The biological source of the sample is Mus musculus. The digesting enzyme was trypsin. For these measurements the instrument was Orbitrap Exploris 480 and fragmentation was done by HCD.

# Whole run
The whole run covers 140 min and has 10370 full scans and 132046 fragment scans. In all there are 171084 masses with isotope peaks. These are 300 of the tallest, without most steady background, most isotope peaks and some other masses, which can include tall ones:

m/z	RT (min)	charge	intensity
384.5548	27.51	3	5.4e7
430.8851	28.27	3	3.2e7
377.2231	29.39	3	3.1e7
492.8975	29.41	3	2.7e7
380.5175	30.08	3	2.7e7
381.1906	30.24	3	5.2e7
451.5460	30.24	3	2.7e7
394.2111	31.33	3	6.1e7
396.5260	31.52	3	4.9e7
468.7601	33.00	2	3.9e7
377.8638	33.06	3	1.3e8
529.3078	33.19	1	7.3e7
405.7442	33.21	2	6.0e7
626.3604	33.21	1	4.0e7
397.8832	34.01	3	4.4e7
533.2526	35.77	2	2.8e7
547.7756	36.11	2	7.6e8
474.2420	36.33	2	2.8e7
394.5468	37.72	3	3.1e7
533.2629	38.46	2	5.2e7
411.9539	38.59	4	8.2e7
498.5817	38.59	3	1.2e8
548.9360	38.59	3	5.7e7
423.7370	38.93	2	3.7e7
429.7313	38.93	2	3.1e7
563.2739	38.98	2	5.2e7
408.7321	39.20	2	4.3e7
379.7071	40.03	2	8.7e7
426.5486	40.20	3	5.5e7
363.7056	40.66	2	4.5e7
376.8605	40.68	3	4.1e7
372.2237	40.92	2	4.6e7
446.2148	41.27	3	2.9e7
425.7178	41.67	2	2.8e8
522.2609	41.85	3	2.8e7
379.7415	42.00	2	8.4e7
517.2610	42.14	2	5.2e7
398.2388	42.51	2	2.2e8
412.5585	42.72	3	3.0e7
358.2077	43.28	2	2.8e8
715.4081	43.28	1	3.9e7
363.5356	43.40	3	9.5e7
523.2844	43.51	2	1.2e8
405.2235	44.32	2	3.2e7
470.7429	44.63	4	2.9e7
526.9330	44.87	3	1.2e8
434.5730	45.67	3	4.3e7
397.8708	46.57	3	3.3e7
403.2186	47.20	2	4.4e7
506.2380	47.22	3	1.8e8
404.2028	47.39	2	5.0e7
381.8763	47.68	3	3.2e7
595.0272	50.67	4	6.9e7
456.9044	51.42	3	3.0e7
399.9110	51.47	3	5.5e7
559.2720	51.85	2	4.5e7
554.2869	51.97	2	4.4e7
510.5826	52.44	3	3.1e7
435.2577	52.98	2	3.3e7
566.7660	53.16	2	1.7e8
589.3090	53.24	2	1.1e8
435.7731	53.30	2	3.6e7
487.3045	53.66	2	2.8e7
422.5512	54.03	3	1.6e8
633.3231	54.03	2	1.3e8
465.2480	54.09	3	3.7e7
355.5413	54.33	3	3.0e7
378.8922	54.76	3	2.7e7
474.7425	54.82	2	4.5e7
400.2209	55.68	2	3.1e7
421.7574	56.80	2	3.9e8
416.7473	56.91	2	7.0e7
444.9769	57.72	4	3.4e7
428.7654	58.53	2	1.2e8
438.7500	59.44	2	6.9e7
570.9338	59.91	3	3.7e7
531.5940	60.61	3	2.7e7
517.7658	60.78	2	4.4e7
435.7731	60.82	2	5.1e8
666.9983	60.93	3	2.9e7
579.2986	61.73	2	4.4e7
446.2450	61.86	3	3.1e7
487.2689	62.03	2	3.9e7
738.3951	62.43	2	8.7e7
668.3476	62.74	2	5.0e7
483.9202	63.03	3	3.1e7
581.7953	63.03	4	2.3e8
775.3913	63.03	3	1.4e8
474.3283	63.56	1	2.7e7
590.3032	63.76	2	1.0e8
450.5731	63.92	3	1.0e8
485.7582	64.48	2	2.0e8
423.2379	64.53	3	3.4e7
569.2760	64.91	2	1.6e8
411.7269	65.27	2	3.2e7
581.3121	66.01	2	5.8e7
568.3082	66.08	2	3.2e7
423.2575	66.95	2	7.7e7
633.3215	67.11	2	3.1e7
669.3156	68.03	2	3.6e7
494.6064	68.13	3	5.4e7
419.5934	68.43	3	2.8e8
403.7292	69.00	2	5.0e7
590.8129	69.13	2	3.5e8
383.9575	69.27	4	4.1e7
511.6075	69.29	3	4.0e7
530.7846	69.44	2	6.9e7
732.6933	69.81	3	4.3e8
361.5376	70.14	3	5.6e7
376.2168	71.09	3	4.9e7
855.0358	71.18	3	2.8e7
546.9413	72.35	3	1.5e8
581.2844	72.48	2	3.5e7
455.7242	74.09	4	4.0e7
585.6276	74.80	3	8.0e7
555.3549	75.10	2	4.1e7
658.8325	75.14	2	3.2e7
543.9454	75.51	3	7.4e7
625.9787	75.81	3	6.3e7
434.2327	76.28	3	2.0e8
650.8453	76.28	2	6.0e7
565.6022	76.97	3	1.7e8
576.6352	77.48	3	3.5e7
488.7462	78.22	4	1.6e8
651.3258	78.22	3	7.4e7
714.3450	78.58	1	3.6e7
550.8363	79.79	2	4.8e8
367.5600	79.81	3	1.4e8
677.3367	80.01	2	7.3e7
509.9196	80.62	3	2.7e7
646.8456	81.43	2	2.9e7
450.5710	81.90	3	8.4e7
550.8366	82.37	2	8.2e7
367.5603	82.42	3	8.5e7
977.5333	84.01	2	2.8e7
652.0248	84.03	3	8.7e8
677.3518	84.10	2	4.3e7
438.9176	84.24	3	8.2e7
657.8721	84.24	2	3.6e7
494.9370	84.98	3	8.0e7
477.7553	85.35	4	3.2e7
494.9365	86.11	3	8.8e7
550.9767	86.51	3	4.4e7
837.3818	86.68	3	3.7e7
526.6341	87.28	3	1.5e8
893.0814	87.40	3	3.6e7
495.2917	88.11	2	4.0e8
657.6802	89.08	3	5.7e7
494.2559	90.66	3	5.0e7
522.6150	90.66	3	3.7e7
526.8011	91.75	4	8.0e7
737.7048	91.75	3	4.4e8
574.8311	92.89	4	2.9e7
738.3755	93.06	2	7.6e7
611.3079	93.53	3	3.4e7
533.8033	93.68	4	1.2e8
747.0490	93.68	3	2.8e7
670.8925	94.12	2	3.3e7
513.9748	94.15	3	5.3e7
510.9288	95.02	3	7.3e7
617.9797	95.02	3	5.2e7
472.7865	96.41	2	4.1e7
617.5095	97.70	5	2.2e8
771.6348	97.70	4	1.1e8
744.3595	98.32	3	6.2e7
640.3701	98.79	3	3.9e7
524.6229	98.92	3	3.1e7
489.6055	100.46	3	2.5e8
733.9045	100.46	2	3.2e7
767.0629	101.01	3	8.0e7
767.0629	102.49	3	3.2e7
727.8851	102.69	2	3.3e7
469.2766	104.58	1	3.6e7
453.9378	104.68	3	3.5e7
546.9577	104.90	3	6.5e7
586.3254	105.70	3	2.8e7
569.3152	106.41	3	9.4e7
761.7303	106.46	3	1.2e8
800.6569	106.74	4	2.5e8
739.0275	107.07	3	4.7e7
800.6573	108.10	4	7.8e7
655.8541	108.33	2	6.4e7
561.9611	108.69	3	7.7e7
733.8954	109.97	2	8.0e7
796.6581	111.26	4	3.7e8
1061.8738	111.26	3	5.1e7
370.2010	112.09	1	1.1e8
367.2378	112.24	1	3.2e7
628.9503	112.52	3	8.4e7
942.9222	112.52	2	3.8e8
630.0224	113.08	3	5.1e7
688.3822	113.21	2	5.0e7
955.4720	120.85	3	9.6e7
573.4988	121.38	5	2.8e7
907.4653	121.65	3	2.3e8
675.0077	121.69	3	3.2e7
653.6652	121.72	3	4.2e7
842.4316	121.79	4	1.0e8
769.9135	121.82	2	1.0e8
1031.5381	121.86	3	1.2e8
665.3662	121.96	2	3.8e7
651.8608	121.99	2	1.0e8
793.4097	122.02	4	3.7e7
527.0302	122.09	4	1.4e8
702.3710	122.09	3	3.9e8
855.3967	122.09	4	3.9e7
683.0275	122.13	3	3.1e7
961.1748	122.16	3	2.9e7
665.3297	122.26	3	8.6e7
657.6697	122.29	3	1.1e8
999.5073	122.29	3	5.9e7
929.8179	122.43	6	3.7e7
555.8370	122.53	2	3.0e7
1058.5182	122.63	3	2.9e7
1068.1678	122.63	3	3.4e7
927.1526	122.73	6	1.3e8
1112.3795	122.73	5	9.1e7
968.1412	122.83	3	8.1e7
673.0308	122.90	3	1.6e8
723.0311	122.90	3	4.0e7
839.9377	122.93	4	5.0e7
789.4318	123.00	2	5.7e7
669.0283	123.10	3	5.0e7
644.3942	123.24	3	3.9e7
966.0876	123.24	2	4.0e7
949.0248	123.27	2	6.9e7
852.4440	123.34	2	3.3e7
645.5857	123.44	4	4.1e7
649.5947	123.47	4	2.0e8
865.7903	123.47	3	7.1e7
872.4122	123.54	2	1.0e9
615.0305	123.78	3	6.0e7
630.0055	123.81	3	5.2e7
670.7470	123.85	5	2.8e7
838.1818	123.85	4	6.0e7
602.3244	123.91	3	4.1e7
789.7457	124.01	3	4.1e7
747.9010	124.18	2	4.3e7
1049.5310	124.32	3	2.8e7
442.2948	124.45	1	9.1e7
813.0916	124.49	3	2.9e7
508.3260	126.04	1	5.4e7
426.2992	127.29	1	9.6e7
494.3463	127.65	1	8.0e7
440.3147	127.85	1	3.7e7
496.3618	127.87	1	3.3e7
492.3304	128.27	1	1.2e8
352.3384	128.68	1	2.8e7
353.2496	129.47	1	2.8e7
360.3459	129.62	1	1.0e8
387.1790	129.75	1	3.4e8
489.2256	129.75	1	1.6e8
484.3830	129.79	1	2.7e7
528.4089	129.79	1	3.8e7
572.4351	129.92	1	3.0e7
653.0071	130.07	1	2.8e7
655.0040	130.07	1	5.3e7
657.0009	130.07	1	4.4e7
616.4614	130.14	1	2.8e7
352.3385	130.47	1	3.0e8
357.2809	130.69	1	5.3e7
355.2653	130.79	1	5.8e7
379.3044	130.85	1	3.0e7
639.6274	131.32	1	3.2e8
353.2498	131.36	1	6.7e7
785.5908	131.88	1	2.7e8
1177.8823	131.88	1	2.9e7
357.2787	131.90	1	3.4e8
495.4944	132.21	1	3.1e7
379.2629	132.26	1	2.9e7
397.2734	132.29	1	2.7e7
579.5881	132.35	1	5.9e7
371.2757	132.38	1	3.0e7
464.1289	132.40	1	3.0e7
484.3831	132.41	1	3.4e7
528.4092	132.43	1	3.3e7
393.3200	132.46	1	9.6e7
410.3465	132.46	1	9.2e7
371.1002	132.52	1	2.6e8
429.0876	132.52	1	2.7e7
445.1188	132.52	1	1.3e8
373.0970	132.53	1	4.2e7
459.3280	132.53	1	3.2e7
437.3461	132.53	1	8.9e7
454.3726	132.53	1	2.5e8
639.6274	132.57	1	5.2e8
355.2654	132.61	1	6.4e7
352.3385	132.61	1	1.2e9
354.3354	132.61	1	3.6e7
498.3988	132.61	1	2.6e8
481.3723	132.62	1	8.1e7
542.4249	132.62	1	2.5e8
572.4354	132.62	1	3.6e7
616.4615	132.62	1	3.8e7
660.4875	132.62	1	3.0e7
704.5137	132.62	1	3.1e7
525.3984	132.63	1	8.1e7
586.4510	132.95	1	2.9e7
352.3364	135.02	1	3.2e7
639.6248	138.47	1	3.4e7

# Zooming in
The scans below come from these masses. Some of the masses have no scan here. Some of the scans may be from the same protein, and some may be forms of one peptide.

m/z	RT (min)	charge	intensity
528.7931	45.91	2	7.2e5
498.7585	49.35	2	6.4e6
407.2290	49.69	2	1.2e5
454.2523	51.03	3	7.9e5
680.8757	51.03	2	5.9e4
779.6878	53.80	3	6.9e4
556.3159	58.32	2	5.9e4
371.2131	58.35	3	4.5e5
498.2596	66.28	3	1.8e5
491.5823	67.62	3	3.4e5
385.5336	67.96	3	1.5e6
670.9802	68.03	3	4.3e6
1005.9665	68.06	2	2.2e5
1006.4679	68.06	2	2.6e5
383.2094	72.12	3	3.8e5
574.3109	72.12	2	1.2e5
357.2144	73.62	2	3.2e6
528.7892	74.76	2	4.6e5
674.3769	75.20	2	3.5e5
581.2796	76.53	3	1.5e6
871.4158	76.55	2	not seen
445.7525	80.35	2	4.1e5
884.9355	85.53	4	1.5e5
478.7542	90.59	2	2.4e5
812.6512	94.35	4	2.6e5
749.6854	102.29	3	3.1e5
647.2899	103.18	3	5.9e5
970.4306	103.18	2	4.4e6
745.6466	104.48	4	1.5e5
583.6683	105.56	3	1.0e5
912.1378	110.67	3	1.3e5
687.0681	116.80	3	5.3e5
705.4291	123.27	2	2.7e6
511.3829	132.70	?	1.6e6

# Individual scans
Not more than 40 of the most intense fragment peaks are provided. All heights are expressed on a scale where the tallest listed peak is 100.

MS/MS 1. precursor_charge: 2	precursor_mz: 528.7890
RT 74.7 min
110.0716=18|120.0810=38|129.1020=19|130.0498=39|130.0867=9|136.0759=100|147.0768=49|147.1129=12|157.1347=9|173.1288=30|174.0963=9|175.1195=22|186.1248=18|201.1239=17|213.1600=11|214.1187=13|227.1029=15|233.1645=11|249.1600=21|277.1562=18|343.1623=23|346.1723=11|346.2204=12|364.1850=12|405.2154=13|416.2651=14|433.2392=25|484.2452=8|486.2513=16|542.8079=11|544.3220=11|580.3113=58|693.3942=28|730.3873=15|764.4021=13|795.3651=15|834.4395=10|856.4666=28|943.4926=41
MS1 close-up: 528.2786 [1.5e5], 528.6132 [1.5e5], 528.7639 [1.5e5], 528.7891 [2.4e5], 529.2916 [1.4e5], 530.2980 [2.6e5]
Peak labels: 147.11: y1 | 433.24: y4 | 580.31: y5 | 693.39: y6 | 856.47: y7 | 943.49: y8 | 201.12: b2 | 364.19: b3 | 129.10: y1-H2O | 130.09: y1-NH3 | 346.17: b3-H2O | 173.13: a2 | 249.16: int YL-CO | 277.16: int YL | 120.08: F immonium | 136.08: Y immonium
ID: ISYLFSQAK
ID confidence: very high
Alternative assignments: nothing close
From: Interferon activated gene 207 (Ifi207, E9Q3L4)

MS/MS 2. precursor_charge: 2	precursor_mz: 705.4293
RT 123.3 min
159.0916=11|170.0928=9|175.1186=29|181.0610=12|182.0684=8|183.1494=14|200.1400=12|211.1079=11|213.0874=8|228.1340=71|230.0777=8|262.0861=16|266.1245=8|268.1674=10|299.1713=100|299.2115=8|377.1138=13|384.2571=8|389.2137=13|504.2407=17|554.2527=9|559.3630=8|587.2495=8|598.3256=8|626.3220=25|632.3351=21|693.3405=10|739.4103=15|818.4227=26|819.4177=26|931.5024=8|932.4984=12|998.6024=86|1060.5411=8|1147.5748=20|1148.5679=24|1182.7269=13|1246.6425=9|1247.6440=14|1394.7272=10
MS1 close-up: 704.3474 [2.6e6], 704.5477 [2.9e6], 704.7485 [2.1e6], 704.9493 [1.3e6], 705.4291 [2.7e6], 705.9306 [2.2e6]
Peak labels: 559.36: y4 | 998.60: y9 | 1182.73: y11 | 228.13: b2 | 299.17: b3 | 211.11: b2-NH3 | 200.14: a2 | 159.09: W immonium
ID: VQAIPAISAWILK
ID confidence: high
Alternative assignments: nothing close
From: Hematopoietic prostaglandin D synthase (Hpgds, Q9JHF7)
Apparently also in the isolation window: NM(+15.99)DPLNDNIATLLHQSSDKFVSELWKDVDR/5 at m/z 704.15, with 175.12: y1 | 262.09: b2 | 377.11: b3 | 389.21: y3 | 504.24: y4 | 587.25: b5 | 632.34: y5 | 931.50: y7 | 1060.54: y8 | 1147.57: y9 | 1246.64: y10

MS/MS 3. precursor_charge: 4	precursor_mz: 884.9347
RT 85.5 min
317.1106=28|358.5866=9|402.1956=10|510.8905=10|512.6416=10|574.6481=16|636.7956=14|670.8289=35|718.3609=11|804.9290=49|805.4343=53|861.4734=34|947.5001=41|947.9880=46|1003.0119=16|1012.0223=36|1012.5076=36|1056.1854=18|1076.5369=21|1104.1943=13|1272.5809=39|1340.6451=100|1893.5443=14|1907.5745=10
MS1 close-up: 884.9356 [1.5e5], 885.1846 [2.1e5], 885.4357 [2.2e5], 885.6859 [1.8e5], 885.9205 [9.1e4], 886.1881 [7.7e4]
Peak labels: 804.93: y14++ | 861.47: y15++ | 574.65: y15+++ | 947.50: y17++ | 1012.02: y18++ | 1076.54: y19++ | 1104.19: y28+++ | 1272.58: b10 | 636.80: b10++ | 1003.01: y18-H2O++ | 805.43: y14++ iso1
ID: LLEQWEKDDDIEEGDLPEHKRPSAPIDFSK
ID confidence: low
Alternative assignments: nothing close
From: LRP chaperone MESD (Mesd, Q9ERE7), if the peptide is right

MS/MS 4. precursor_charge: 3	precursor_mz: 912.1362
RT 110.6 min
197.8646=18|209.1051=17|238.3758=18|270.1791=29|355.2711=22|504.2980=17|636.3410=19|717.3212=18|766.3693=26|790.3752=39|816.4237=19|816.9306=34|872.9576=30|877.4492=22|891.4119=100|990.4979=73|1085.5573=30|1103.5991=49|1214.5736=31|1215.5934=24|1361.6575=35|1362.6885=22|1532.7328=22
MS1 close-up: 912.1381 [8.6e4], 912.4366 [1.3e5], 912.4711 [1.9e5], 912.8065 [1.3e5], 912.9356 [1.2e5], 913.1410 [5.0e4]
Peak labels: 790.38: y8 | 891.41: y9 | 990.50: y10 | 1532.73: y15 | 209.11: b2 | 877.45: b9 | 1103.60: b11 | 816.42: b16++ | 872.96: b17++ | 1085.56: y11-H2O | 1215.59: b25-NH3++ | 816.93: b16++ iso1
ID: AHSAPINSVLLVDENALVTGDDTGGIR
ID confidence: high
Alternative assignments: nothing close
From: WD repeat-containing protein 55 (Wdr55, Q9CX97)

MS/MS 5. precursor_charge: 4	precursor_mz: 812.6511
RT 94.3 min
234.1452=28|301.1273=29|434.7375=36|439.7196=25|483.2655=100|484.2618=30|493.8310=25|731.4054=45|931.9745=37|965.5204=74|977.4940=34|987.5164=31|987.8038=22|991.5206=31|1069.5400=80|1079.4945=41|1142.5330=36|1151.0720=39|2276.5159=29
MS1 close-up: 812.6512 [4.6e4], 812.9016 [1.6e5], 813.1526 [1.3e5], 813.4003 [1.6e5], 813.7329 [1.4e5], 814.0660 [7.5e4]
Peak labels: 234.15: y2 | 731.41: y7 | 434.74: y8++ | 965.52: y9 | 483.27: y9++ | 1079.49: y20++ | 977.49: b9
ID: VPSSIQDLHLPTQEAFSSTEDPHNQAIASK
ID confidence: low
Alternative assignments: nothing close
From: Interferon activated gene 207 (Ifi207, E9Q3L4), if the peptide is right

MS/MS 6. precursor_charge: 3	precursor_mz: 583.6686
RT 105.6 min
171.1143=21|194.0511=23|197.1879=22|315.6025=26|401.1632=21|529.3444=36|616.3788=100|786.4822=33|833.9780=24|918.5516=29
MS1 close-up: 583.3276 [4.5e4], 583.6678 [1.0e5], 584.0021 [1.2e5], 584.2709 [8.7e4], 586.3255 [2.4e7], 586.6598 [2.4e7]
Peak labels: 529.34: y5 | 616.38: y6 | 786.48: y8 | 171.11: int GL
ID: TEGLKGIYTGLSAGLLR
ID confidence: low
Alternative assignments: nothing close
From: Mitochondrial 2-oxoglutarate/malate carrier protein (Slc25a11, Q9CR62), if the peptide is right

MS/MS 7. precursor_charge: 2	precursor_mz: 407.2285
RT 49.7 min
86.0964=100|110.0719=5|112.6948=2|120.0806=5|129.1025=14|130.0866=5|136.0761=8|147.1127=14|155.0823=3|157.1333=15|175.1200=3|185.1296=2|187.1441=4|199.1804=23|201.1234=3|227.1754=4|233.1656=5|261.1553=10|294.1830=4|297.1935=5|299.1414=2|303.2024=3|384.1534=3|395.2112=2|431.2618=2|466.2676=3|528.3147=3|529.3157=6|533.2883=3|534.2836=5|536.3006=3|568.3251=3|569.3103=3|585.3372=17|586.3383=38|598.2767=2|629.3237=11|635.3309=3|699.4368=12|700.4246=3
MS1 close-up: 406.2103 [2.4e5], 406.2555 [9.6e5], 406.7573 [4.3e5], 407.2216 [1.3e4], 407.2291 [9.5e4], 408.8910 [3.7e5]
Peak labels: 147.11: y1 | 303.20: y3 | 466.27: y4 | 629.32: y5 | 185.13: b2 | 129.10: y1-H2O | 130.09: y1-NH3 | 157.13: a2 | 384.15: int YYG | 86.10: L/I immonium | 136.08: Y immonium
ID: AIYYGVK
ID confidence: high
Alternative assignments: nothing close
From: Interferon activated gene 207 (Ifi207, E9Q3L4)

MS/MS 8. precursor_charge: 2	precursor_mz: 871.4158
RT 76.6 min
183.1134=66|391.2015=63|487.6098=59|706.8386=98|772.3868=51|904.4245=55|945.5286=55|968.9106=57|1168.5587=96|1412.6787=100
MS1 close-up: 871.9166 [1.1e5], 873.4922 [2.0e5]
Peak labels: 904.42: y7 | 1168.56: y9 | 1412.68: y11 | 706.84: y11++ | 772.39: y6-NH3 | 183.11: b2-H2O
ID: VTEPFTYDLEEDKR
ID confidence: low
Alternative assignments: nothing close
From: Interferon activated gene 207 (Ifi207, E9Q3L4), if the peptide is right

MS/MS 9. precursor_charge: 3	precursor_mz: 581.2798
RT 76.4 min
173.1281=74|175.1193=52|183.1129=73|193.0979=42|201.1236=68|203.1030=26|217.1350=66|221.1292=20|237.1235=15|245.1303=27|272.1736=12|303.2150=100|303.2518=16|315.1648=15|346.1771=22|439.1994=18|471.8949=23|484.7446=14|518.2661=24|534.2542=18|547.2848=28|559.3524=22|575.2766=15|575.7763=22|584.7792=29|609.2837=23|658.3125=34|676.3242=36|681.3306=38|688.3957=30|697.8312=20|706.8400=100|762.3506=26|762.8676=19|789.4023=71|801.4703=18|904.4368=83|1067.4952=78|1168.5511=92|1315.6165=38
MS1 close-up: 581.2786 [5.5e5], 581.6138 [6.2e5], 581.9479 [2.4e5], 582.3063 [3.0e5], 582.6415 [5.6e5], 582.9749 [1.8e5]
Peak labels: 175.12: y1 | 303.22: y2 | 547.28: y4 | 676.32: y5 | 904.44: y7 | 1067.50: y8 | 534.25: y8++ | 1168.55: y9 | 584.78: y9++ | 1315.62: y10 | 658.31: y10++ | 706.84: y11++ | 201.12: b2 | 575.78: y9-H2O++ | 697.83: y11-H2O++ | 762.35: y12-H2O++ | 183.11: b2-H2O | 173.13: a2 | 575.28: precursor-H2O+++ | 217.14: int PF-CO | 245.13: int PF | 346.18: int PFT
ID: VTEPFTYDLEEDKR
ID confidence: very high
Alternative assignments: nothing close
From: Interferon activated gene 207 (Ifi207, E9Q3L4)

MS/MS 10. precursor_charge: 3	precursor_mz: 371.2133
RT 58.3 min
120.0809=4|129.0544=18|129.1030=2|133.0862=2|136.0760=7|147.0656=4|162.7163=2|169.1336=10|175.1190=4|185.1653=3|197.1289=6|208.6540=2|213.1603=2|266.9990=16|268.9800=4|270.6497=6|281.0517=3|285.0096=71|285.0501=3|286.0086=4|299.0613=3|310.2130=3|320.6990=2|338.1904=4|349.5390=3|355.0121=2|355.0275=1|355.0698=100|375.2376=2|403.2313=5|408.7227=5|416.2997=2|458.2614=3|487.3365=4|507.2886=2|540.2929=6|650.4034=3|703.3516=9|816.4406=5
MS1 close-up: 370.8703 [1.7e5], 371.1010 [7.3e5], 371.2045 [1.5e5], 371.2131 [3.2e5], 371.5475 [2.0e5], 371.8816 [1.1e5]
Peak labels: 175.12: y1 | 403.23: y3 | 540.29: y4 | 270.65: y4++ | 703.35: y5 | 816.44: y6 | 408.72: y6++ | 458.26: y7++ | 338.19: y8+++ | 197.13: b2 | 169.13: a2 | 136.08: Y immonium
ID: VPVLYHVER
ID confidence: very high
Alternative assignments: nothing close
From: Acyl-coenzyme A thioesterase 8 (Acot8, P58137)

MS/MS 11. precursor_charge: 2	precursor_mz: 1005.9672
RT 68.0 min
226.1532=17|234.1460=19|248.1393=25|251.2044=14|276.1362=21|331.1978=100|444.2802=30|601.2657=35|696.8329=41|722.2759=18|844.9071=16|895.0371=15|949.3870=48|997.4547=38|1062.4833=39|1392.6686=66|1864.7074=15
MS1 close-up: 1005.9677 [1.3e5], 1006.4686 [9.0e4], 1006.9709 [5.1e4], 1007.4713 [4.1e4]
Peak labels: 234.15: y2 | 331.20: y3 | 444.28: y4 | 1392.67: y12 | 696.83: y12++ | 276.14: b2 | 601.27: b5-H2O | 248.14: a2 | 997.45: precursor-NH3++ | 226.15: int PK
ID: QFLDDPKYSNDEDLPSK
ID confidence: high
Alternative assignments: nothing close
From: Allograft inflammatory factor 1 (Aif1, O70200)

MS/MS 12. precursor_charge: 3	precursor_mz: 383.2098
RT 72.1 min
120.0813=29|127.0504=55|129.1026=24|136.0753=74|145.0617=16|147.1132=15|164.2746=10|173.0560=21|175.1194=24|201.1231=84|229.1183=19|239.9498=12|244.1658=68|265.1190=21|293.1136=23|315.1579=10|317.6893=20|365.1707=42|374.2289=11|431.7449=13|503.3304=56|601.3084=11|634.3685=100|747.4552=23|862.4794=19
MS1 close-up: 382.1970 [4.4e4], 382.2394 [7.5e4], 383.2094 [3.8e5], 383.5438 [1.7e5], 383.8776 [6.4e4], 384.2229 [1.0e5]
Peak labels: 175.12: y1 | 503.33: y4 | 634.37: y5 | 317.69: y5++ | 747.46: y6 | 374.23: y6++ | 862.48: y7 | 431.74: y7++ | 173.06: b2 | 145.06: a2
ID: GDIDIMSLKR
ID confidence: very high
Alternative assignments: nothing close
From: Allograft inflammatory factor 1 (Aif1, O70200)

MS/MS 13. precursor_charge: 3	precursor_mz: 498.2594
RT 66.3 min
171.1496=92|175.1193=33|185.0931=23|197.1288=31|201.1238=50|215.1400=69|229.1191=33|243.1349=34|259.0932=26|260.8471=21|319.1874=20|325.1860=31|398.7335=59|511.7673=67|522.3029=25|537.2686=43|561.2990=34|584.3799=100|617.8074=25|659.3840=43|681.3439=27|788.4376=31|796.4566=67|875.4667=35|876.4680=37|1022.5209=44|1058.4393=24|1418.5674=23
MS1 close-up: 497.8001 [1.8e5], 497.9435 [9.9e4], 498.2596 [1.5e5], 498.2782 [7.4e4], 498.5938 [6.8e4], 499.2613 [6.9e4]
Peak labels: 175.12: y1 | 659.38: y5 | 788.44: y6 | 875.47: y7 | 1022.52: y8 | 511.77: y8++ | 561.30: y9++ | 243.13: b2 | 681.34: y11-H2O++ | 537.27: b9-H2O++ | 215.14: a2 | 201.12: int EV-CO | 229.12: int EV | 259.09: int EE | 876.47: y7 iso1
ID: LEEVFSEKELNR
ID confidence: very high
Alternative assignments: nothing close
From: Geranylgeranyl transferase type-1 subunit beta (Pggt1b, Q8BUY9)

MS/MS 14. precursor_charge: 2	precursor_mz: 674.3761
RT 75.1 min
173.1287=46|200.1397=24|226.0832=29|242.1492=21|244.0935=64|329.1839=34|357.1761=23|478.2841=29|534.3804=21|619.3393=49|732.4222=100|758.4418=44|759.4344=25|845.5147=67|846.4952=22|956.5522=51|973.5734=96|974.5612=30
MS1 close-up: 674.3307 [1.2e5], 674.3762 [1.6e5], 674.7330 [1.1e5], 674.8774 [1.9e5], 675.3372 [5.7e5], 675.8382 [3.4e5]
Peak labels: 619.34: y6 | 732.42: y7 | 845.51: y8 | 973.57: y9 | 956.55: y9-NH3 | 478.28: y9-H2O++ | 244.09: b3-H2O | 357.18: b4-H2O | 242.15: int IQ | 329.18: int SIQ
ID: SSSIQILNSATVK
ID confidence: high
Alternative assignments: nothing close
From: Interferon activated gene 207 (Ifi207, E9Q3L4)

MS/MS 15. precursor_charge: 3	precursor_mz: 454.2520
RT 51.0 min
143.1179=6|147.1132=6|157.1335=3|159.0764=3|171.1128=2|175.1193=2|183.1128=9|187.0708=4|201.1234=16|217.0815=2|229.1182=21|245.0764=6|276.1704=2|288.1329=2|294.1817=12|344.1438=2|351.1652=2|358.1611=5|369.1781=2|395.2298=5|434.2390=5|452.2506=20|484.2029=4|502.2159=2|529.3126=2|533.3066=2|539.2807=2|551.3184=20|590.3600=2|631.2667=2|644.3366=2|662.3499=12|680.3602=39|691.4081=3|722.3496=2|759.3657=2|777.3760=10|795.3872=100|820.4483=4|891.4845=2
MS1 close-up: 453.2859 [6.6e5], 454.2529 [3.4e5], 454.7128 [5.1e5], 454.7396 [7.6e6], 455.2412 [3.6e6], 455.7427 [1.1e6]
Peak labels: 147.11: y1 | 590.36: y5 | 691.41: y6 | 820.45: y7 | 891.48: y8 | 539.28: y10++ | 171.11: b2 | 452.25: b5-H2O | 143.12: a2
ID: AVIDAAETSSLRK
ID confidence: high
Alternative assignments: nothing close
From: E3 ubiquitin/ISG15 ligase TRIM25 (Trim25, Q61510)

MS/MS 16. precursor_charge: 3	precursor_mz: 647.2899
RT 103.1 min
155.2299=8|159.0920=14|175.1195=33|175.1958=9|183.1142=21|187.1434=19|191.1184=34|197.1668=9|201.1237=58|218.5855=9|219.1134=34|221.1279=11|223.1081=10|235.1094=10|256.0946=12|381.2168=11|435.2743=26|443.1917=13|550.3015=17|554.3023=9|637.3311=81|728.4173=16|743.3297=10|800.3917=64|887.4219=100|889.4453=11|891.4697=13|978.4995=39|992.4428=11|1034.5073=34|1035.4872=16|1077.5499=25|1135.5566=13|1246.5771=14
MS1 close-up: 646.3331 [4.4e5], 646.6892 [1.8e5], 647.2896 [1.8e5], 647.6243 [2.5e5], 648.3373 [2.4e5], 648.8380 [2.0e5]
Peak labels: 175.12: y1 | 435.27: y3 | 550.30: y4 | 637.33: y5 | 800.39: y6 | 887.42: y7 | 1034.51: y8 | 1135.56: y9 | 1246.58: y10-H2O | 201.12: a2 | 235.11: int FS
ID: EVSSGSEETFSYSDFLR
ID confidence: very high
Alternative assignments: nothing close
From: Allograft inflammatory factor 1 (Aif1, O70200)

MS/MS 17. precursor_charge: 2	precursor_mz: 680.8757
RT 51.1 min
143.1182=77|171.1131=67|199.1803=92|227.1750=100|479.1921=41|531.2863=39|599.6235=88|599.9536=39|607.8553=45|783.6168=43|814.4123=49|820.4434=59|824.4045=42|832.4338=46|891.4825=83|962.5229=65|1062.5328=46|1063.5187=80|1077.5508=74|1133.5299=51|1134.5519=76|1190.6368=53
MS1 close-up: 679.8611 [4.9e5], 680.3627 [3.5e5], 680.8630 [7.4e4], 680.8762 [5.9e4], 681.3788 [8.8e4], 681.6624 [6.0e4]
The same neutral mass as scan 15, at another charge and at about the same time. Recurring here: that scan's b2, y7 and y8.
Peak labels: 820.44: y7 | 891.48: y8 | 962.52: y9 | 1077.55: y10 | 1190.64: y11 | 171.11: b2 | 143.12: a2
ID: AVIDAAETSSLRK
ID confidence: high
Alternative assignments: nothing close
From: E3 ubiquitin/ISG15 ligase TRIM25 (Trim25, Q61510)

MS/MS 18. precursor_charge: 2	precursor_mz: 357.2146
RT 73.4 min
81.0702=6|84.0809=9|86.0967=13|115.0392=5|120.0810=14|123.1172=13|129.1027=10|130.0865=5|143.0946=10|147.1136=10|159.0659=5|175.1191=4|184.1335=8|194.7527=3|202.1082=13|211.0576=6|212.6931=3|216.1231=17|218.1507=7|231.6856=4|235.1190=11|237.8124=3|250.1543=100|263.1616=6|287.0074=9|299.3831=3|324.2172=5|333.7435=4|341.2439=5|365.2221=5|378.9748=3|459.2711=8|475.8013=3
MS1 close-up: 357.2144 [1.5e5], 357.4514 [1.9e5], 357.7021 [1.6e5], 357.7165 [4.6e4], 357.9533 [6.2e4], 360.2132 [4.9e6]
Peak labels: none
ID: not identified

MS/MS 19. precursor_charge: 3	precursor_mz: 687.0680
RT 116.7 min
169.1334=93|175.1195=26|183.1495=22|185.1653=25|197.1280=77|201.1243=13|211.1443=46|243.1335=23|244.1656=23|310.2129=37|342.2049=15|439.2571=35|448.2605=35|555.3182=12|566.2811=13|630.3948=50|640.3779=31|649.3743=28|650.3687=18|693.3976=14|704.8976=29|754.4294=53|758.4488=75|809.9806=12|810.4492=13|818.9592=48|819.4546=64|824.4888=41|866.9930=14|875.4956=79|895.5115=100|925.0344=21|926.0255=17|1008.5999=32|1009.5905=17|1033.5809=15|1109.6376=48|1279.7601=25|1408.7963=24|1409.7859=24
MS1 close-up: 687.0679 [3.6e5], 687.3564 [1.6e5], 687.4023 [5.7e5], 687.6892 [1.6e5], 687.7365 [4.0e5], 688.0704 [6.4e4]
Peak labels: 175.12: y1 | 630.39: y6 | 758.45: y7 | 895.51: y8 | 448.26: y8++ | 1008.60: y9 | 1109.64: y10 | 555.32: y10++ | 1279.76: y12 | 640.38: y12++ | 1408.80: y13 | 704.90: y13++ | 754.43: y14++ | 818.96: y15++ | 875.50: y16++ | 925.03: y17++ | 649.37: y18+++ | 211.14: b2 | 310.21: b3 | 439.26: y8-H2O++ | 810.45: y15-NH3++ | 866.99: y16-NH3++ | 819.45: b8-H2O | 1033.58: b10-H2O | 183.15: a2 | 169.13: int PV-CO | 197.13: int PV | 201.12: int SL | 243.13: int LE | 342.20: int VLE
ID: IPVLEVEGLTIHQSLAIAR
ID confidence: very high
Alternative assignments: nothing close
From: Hematopoietic prostaglandin D synthase (Hpgds, Q9JHF7)

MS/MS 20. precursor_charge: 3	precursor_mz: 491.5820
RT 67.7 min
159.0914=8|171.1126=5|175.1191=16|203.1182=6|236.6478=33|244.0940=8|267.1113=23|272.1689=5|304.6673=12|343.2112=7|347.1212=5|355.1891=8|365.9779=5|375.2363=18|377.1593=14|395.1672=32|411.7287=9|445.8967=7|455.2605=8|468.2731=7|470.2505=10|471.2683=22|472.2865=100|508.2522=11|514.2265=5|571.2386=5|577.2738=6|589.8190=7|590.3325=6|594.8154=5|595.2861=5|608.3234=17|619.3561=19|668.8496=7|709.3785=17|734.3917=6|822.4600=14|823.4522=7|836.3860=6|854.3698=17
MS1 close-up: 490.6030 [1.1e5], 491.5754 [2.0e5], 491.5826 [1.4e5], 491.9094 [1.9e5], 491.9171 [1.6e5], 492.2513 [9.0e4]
Peak labels: 175.12: y1 | 272.17: y2 | 343.21: y3 | 471.27: y4 | 608.32: y5 | 304.67: y5++ | 709.38: y6 | 355.19: y6++ | 822.46: y7 | 411.73: y7++ | 468.27: y8++ | 589.82: y10++ | 267.11: a2 | 470.25: precursor-CH4SO+++
ID: M(+15.99)FNELLTHQAPR
ID confidence: very high
Alternative assignments: nothing close
From: Hematopoietic prostaglandin D synthase (Hpgds, Q9JHF7)
Apparently also in the isolation window: EHQISSGDFPSLR/3 at m/z 491.58, with 375.24: y3 | 395.17: b3 | 472.29: y4 | 508.25: b4 | 595.29: b5 | 619.36: y5 | 854.37: b8

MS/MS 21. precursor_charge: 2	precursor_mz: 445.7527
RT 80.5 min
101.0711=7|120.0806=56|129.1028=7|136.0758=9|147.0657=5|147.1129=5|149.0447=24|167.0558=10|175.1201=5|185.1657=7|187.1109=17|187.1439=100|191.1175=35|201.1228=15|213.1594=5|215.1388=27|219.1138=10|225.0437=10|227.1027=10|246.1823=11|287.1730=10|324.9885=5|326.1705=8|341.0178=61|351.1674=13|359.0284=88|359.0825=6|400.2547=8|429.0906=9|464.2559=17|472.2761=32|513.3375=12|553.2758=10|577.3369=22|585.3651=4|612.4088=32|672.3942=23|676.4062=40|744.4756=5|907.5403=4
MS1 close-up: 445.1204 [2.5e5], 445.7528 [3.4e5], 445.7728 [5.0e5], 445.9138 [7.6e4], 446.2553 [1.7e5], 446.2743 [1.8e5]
Peak labels: 147.11: y1 | 246.18: y2 | 472.28: y4 | 585.37: y5 | 672.39: y6 | 219.11: b2 | 129.10: y1-H2O | 191.12: a2 | 326.17: int PEV | 120.08: F immonium
ID: AFSLPEVK
ID confidence: very high
Alternative assignments: nothing close
From: Interferon activated gene 207 (Ifi207, E9Q3L4)

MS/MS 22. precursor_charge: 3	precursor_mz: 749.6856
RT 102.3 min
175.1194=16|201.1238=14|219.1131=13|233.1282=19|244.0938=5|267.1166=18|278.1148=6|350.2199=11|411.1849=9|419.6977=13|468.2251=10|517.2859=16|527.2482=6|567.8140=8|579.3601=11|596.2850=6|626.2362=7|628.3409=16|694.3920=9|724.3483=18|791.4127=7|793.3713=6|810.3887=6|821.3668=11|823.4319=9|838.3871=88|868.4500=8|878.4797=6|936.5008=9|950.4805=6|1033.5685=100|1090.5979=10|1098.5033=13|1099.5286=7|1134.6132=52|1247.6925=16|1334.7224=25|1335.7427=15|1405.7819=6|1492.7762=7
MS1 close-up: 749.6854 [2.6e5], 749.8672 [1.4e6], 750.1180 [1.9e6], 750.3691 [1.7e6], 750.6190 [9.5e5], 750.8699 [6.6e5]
Peak labels: 175.12: y1 | 878.48: y7 | 267.12: a2
ID: YMEFDLNGNGDIDIM(+15.99)SLKR
ID confidence: low
Alternative assignments: YM(+15.99)EFDLNGNGDIDIMSLKR [very low]
From: Allograft inflammatory factor 1 (Aif1, O70200), if the peptide is right

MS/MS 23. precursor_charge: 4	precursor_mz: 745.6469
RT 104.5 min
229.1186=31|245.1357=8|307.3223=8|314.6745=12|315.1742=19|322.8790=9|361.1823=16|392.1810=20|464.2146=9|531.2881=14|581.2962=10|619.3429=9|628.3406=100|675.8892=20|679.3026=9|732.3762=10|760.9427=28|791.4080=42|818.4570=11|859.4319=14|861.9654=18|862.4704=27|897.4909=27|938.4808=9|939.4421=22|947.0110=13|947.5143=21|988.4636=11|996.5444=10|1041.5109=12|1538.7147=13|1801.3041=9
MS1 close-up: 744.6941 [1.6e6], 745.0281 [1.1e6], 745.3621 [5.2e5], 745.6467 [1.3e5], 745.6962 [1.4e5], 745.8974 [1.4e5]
Peak labels: 619.34: y11++ | 675.89: y12++ | 760.94: y14++ | 818.46: y15++ | 861.97: y16++ | 897.49: y17++ | 947.01: y18++ | 996.54: y19++ | 229.12: b2 | 988.46: b10 | 862.47: y16++ iso1 | 947.51: y18++ iso1
ID: EVPISNGSGFVVASDGLIVTNAHVVADRR
ID confidence: high
Alternative assignments: nothing close
From: Serine protease HTRA2, mitochondrial (Htra2, Q9JIY5)
Apparently also in the isolation window: DLYANTVLSGGTTM(+15.99)YPGIADR/3 at m/z 744.36, with 361.18: y3 | 392.18: b3 | 531.29: y5 | 628.34: y6 | 791.41: y7

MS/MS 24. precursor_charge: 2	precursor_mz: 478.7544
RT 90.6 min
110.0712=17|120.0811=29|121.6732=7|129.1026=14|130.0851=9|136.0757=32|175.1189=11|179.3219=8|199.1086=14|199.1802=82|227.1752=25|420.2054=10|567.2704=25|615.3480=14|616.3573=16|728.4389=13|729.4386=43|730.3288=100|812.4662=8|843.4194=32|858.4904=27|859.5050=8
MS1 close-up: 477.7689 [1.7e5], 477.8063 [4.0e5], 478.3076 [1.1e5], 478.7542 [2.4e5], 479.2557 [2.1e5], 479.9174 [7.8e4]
Peak labels: 175.12: y1 | 420.21: y3 | 567.27: y4 | 730.33: y5 | 843.42: y6 | 227.18: b2 | 199.18: a2 | 120.08: F immonium | 136.08: Y immonium
ID: LLYFNMR
ID confidence: very high
Alternative assignments: nothing close
From: Hematopoietic prostaglandin D synthase (Hpgds, Q9JHF7)

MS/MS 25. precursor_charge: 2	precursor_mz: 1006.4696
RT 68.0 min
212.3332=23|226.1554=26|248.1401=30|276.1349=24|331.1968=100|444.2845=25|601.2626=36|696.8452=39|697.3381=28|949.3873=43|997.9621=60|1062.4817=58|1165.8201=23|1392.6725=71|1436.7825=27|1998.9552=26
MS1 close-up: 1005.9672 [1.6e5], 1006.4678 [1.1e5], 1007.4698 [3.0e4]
Peak labels: 331.20: y3 | 444.28: y4 | 1392.67: y12 | 696.85: y12++ | 276.13: b2 | 601.26: b5-H2O | 248.14: a2 | 226.16: int PK
ID: QFLDDPKYSNDEDLPSK picked at isotope +1
ID confidence: high
Alternative assignments: nothing close
From: Allograft inflammatory factor 1 (Aif1, O70200)

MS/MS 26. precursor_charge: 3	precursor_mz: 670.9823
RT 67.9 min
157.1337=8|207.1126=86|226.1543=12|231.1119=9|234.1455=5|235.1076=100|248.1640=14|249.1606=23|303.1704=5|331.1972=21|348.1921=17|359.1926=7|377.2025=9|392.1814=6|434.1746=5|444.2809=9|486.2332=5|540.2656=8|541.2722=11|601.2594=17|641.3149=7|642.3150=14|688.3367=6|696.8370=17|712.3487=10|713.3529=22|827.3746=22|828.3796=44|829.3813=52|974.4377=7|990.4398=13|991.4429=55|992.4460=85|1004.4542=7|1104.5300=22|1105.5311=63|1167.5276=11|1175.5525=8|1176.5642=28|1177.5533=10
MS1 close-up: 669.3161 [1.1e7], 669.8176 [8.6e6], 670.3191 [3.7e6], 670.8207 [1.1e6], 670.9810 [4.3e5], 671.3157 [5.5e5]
The same neutral mass as scan 11, at another charge and at about the same time. Recurring here: scan 11's y2, y3, y4 and y12++.
Peak labels: 234.15: y2 | 331.20: y3 | 444.28: y4 | 1004.45: y9 | 1167.53: y10 | 696.84: y12++ | 486.23: b4-H2O | 601.26: b5-H2O
ID: QFLDDPKYSNDEDLPSK
ID confidence: high
Alternative assignments: nothing close
From: Allograft inflammatory factor 1 (Aif1, O70200)

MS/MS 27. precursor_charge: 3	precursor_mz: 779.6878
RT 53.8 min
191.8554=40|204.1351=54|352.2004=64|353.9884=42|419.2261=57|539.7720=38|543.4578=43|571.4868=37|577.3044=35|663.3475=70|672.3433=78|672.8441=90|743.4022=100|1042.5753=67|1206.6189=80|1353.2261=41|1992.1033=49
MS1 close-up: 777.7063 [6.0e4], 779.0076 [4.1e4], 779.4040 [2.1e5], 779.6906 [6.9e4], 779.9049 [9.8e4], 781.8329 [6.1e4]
Peak labels: none
ID: no confident match

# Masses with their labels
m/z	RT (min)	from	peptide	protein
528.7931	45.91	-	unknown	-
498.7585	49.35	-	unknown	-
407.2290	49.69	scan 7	AIYYGVK	Ifi207
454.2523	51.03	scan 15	AVIDAAETSSLRK	Trim25
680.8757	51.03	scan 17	AVIDAAETSSLRK	Trim25
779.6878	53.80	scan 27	unknown	-
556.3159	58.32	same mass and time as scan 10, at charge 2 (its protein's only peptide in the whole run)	VPVLYHVER	Acot8 (rests on one peptide)
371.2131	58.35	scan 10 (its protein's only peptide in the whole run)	VPVLYHVER	Acot8 (rests on one peptide)
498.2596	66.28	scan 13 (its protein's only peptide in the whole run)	LEEVFSEKELNR	Pggt1b (rests on one peptide)
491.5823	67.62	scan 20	M(+15.99)FNELLTHQAPR	Hpgds
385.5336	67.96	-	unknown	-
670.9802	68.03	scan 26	QFLDDPKYSNDEDLPSK	Aif1
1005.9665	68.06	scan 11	QFLDDPKYSNDEDLPSK	Aif1
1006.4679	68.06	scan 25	QFLDDPKYSNDEDLPSK picked at isotope +1	Aif1
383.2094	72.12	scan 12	GDIDIMSLKR	Aif1
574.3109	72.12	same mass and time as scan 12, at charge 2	GDIDIMSLKR	Aif1
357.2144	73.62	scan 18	unknown	-
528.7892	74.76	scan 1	ISYLFSQAK	Ifi207
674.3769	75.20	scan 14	SSSIQILNSATVK	Ifi207
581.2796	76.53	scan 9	VTEPFTYDLEEDKR	Ifi207
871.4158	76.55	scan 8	VTEPFTYDLEEDKR (uncertain)	Ifi207, if the peptide is right
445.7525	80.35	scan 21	AFSLPEVK	Ifi207
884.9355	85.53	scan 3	LLEQWEKDDDIEEGDLPEHKRPSAPIDFSK (uncertain)	Mesd, if the peptide is right
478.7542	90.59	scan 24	LLYFNMR	Hpgds
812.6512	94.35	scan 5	VPSSIQDLHLPTQEAFSSTEDPHNQAIASK (uncertain)	Ifi207, if the peptide is right
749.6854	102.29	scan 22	YMEFDLNGNGDIDIM(+15.99)SLKR (uncertain)	Aif1, if the peptide is right
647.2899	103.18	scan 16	EVSSGSEETFSYSDFLR	Aif1
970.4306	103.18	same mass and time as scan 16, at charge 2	EVSSGSEETFSYSDFLR	Aif1
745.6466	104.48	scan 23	EVPISNGSGFVVASDGLIVTNAHVVADRR	Htra2
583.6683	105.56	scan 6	TEGLKGIYTGLSAGLLR (uncertain)	Slc25a11, if the peptide is right
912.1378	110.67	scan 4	AHSAPINSVLLVDENALVTGDDTGGIR	Wdr55
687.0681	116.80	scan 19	IPVLEVEGLTIHQSLAIAR	Hpgds
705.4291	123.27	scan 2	VQAIPAISAWILK	Hpgds
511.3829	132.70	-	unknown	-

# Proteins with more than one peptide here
- Scans 1, 7, 9, 14 and 21: 5 peptides of Interferon activated gene 207 (Ifi207, E9Q3L4). These scans cover residues 443-455, 546-553, 799-812, 889-897 and 916-922 of its 978 residues. Scans 5 and 8 may belong here too.
- Scans 2, 19, 20 and 24: 4 peptides of Hematopoietic prostaglandin D synthase (Hpgds, Q9JHF7). These scans cover residues 6-12, 51-69, 115-126 and 181-193 of its 199 residues.
- Scans 11, 12, 16, 25 and 26: 3 peptides of Allograft inflammatory factor 1 (Aif1, O70200). These scans cover residues 30-46, 63-72 and 92-108 of its 147 residues. Scan 22 may belong here too.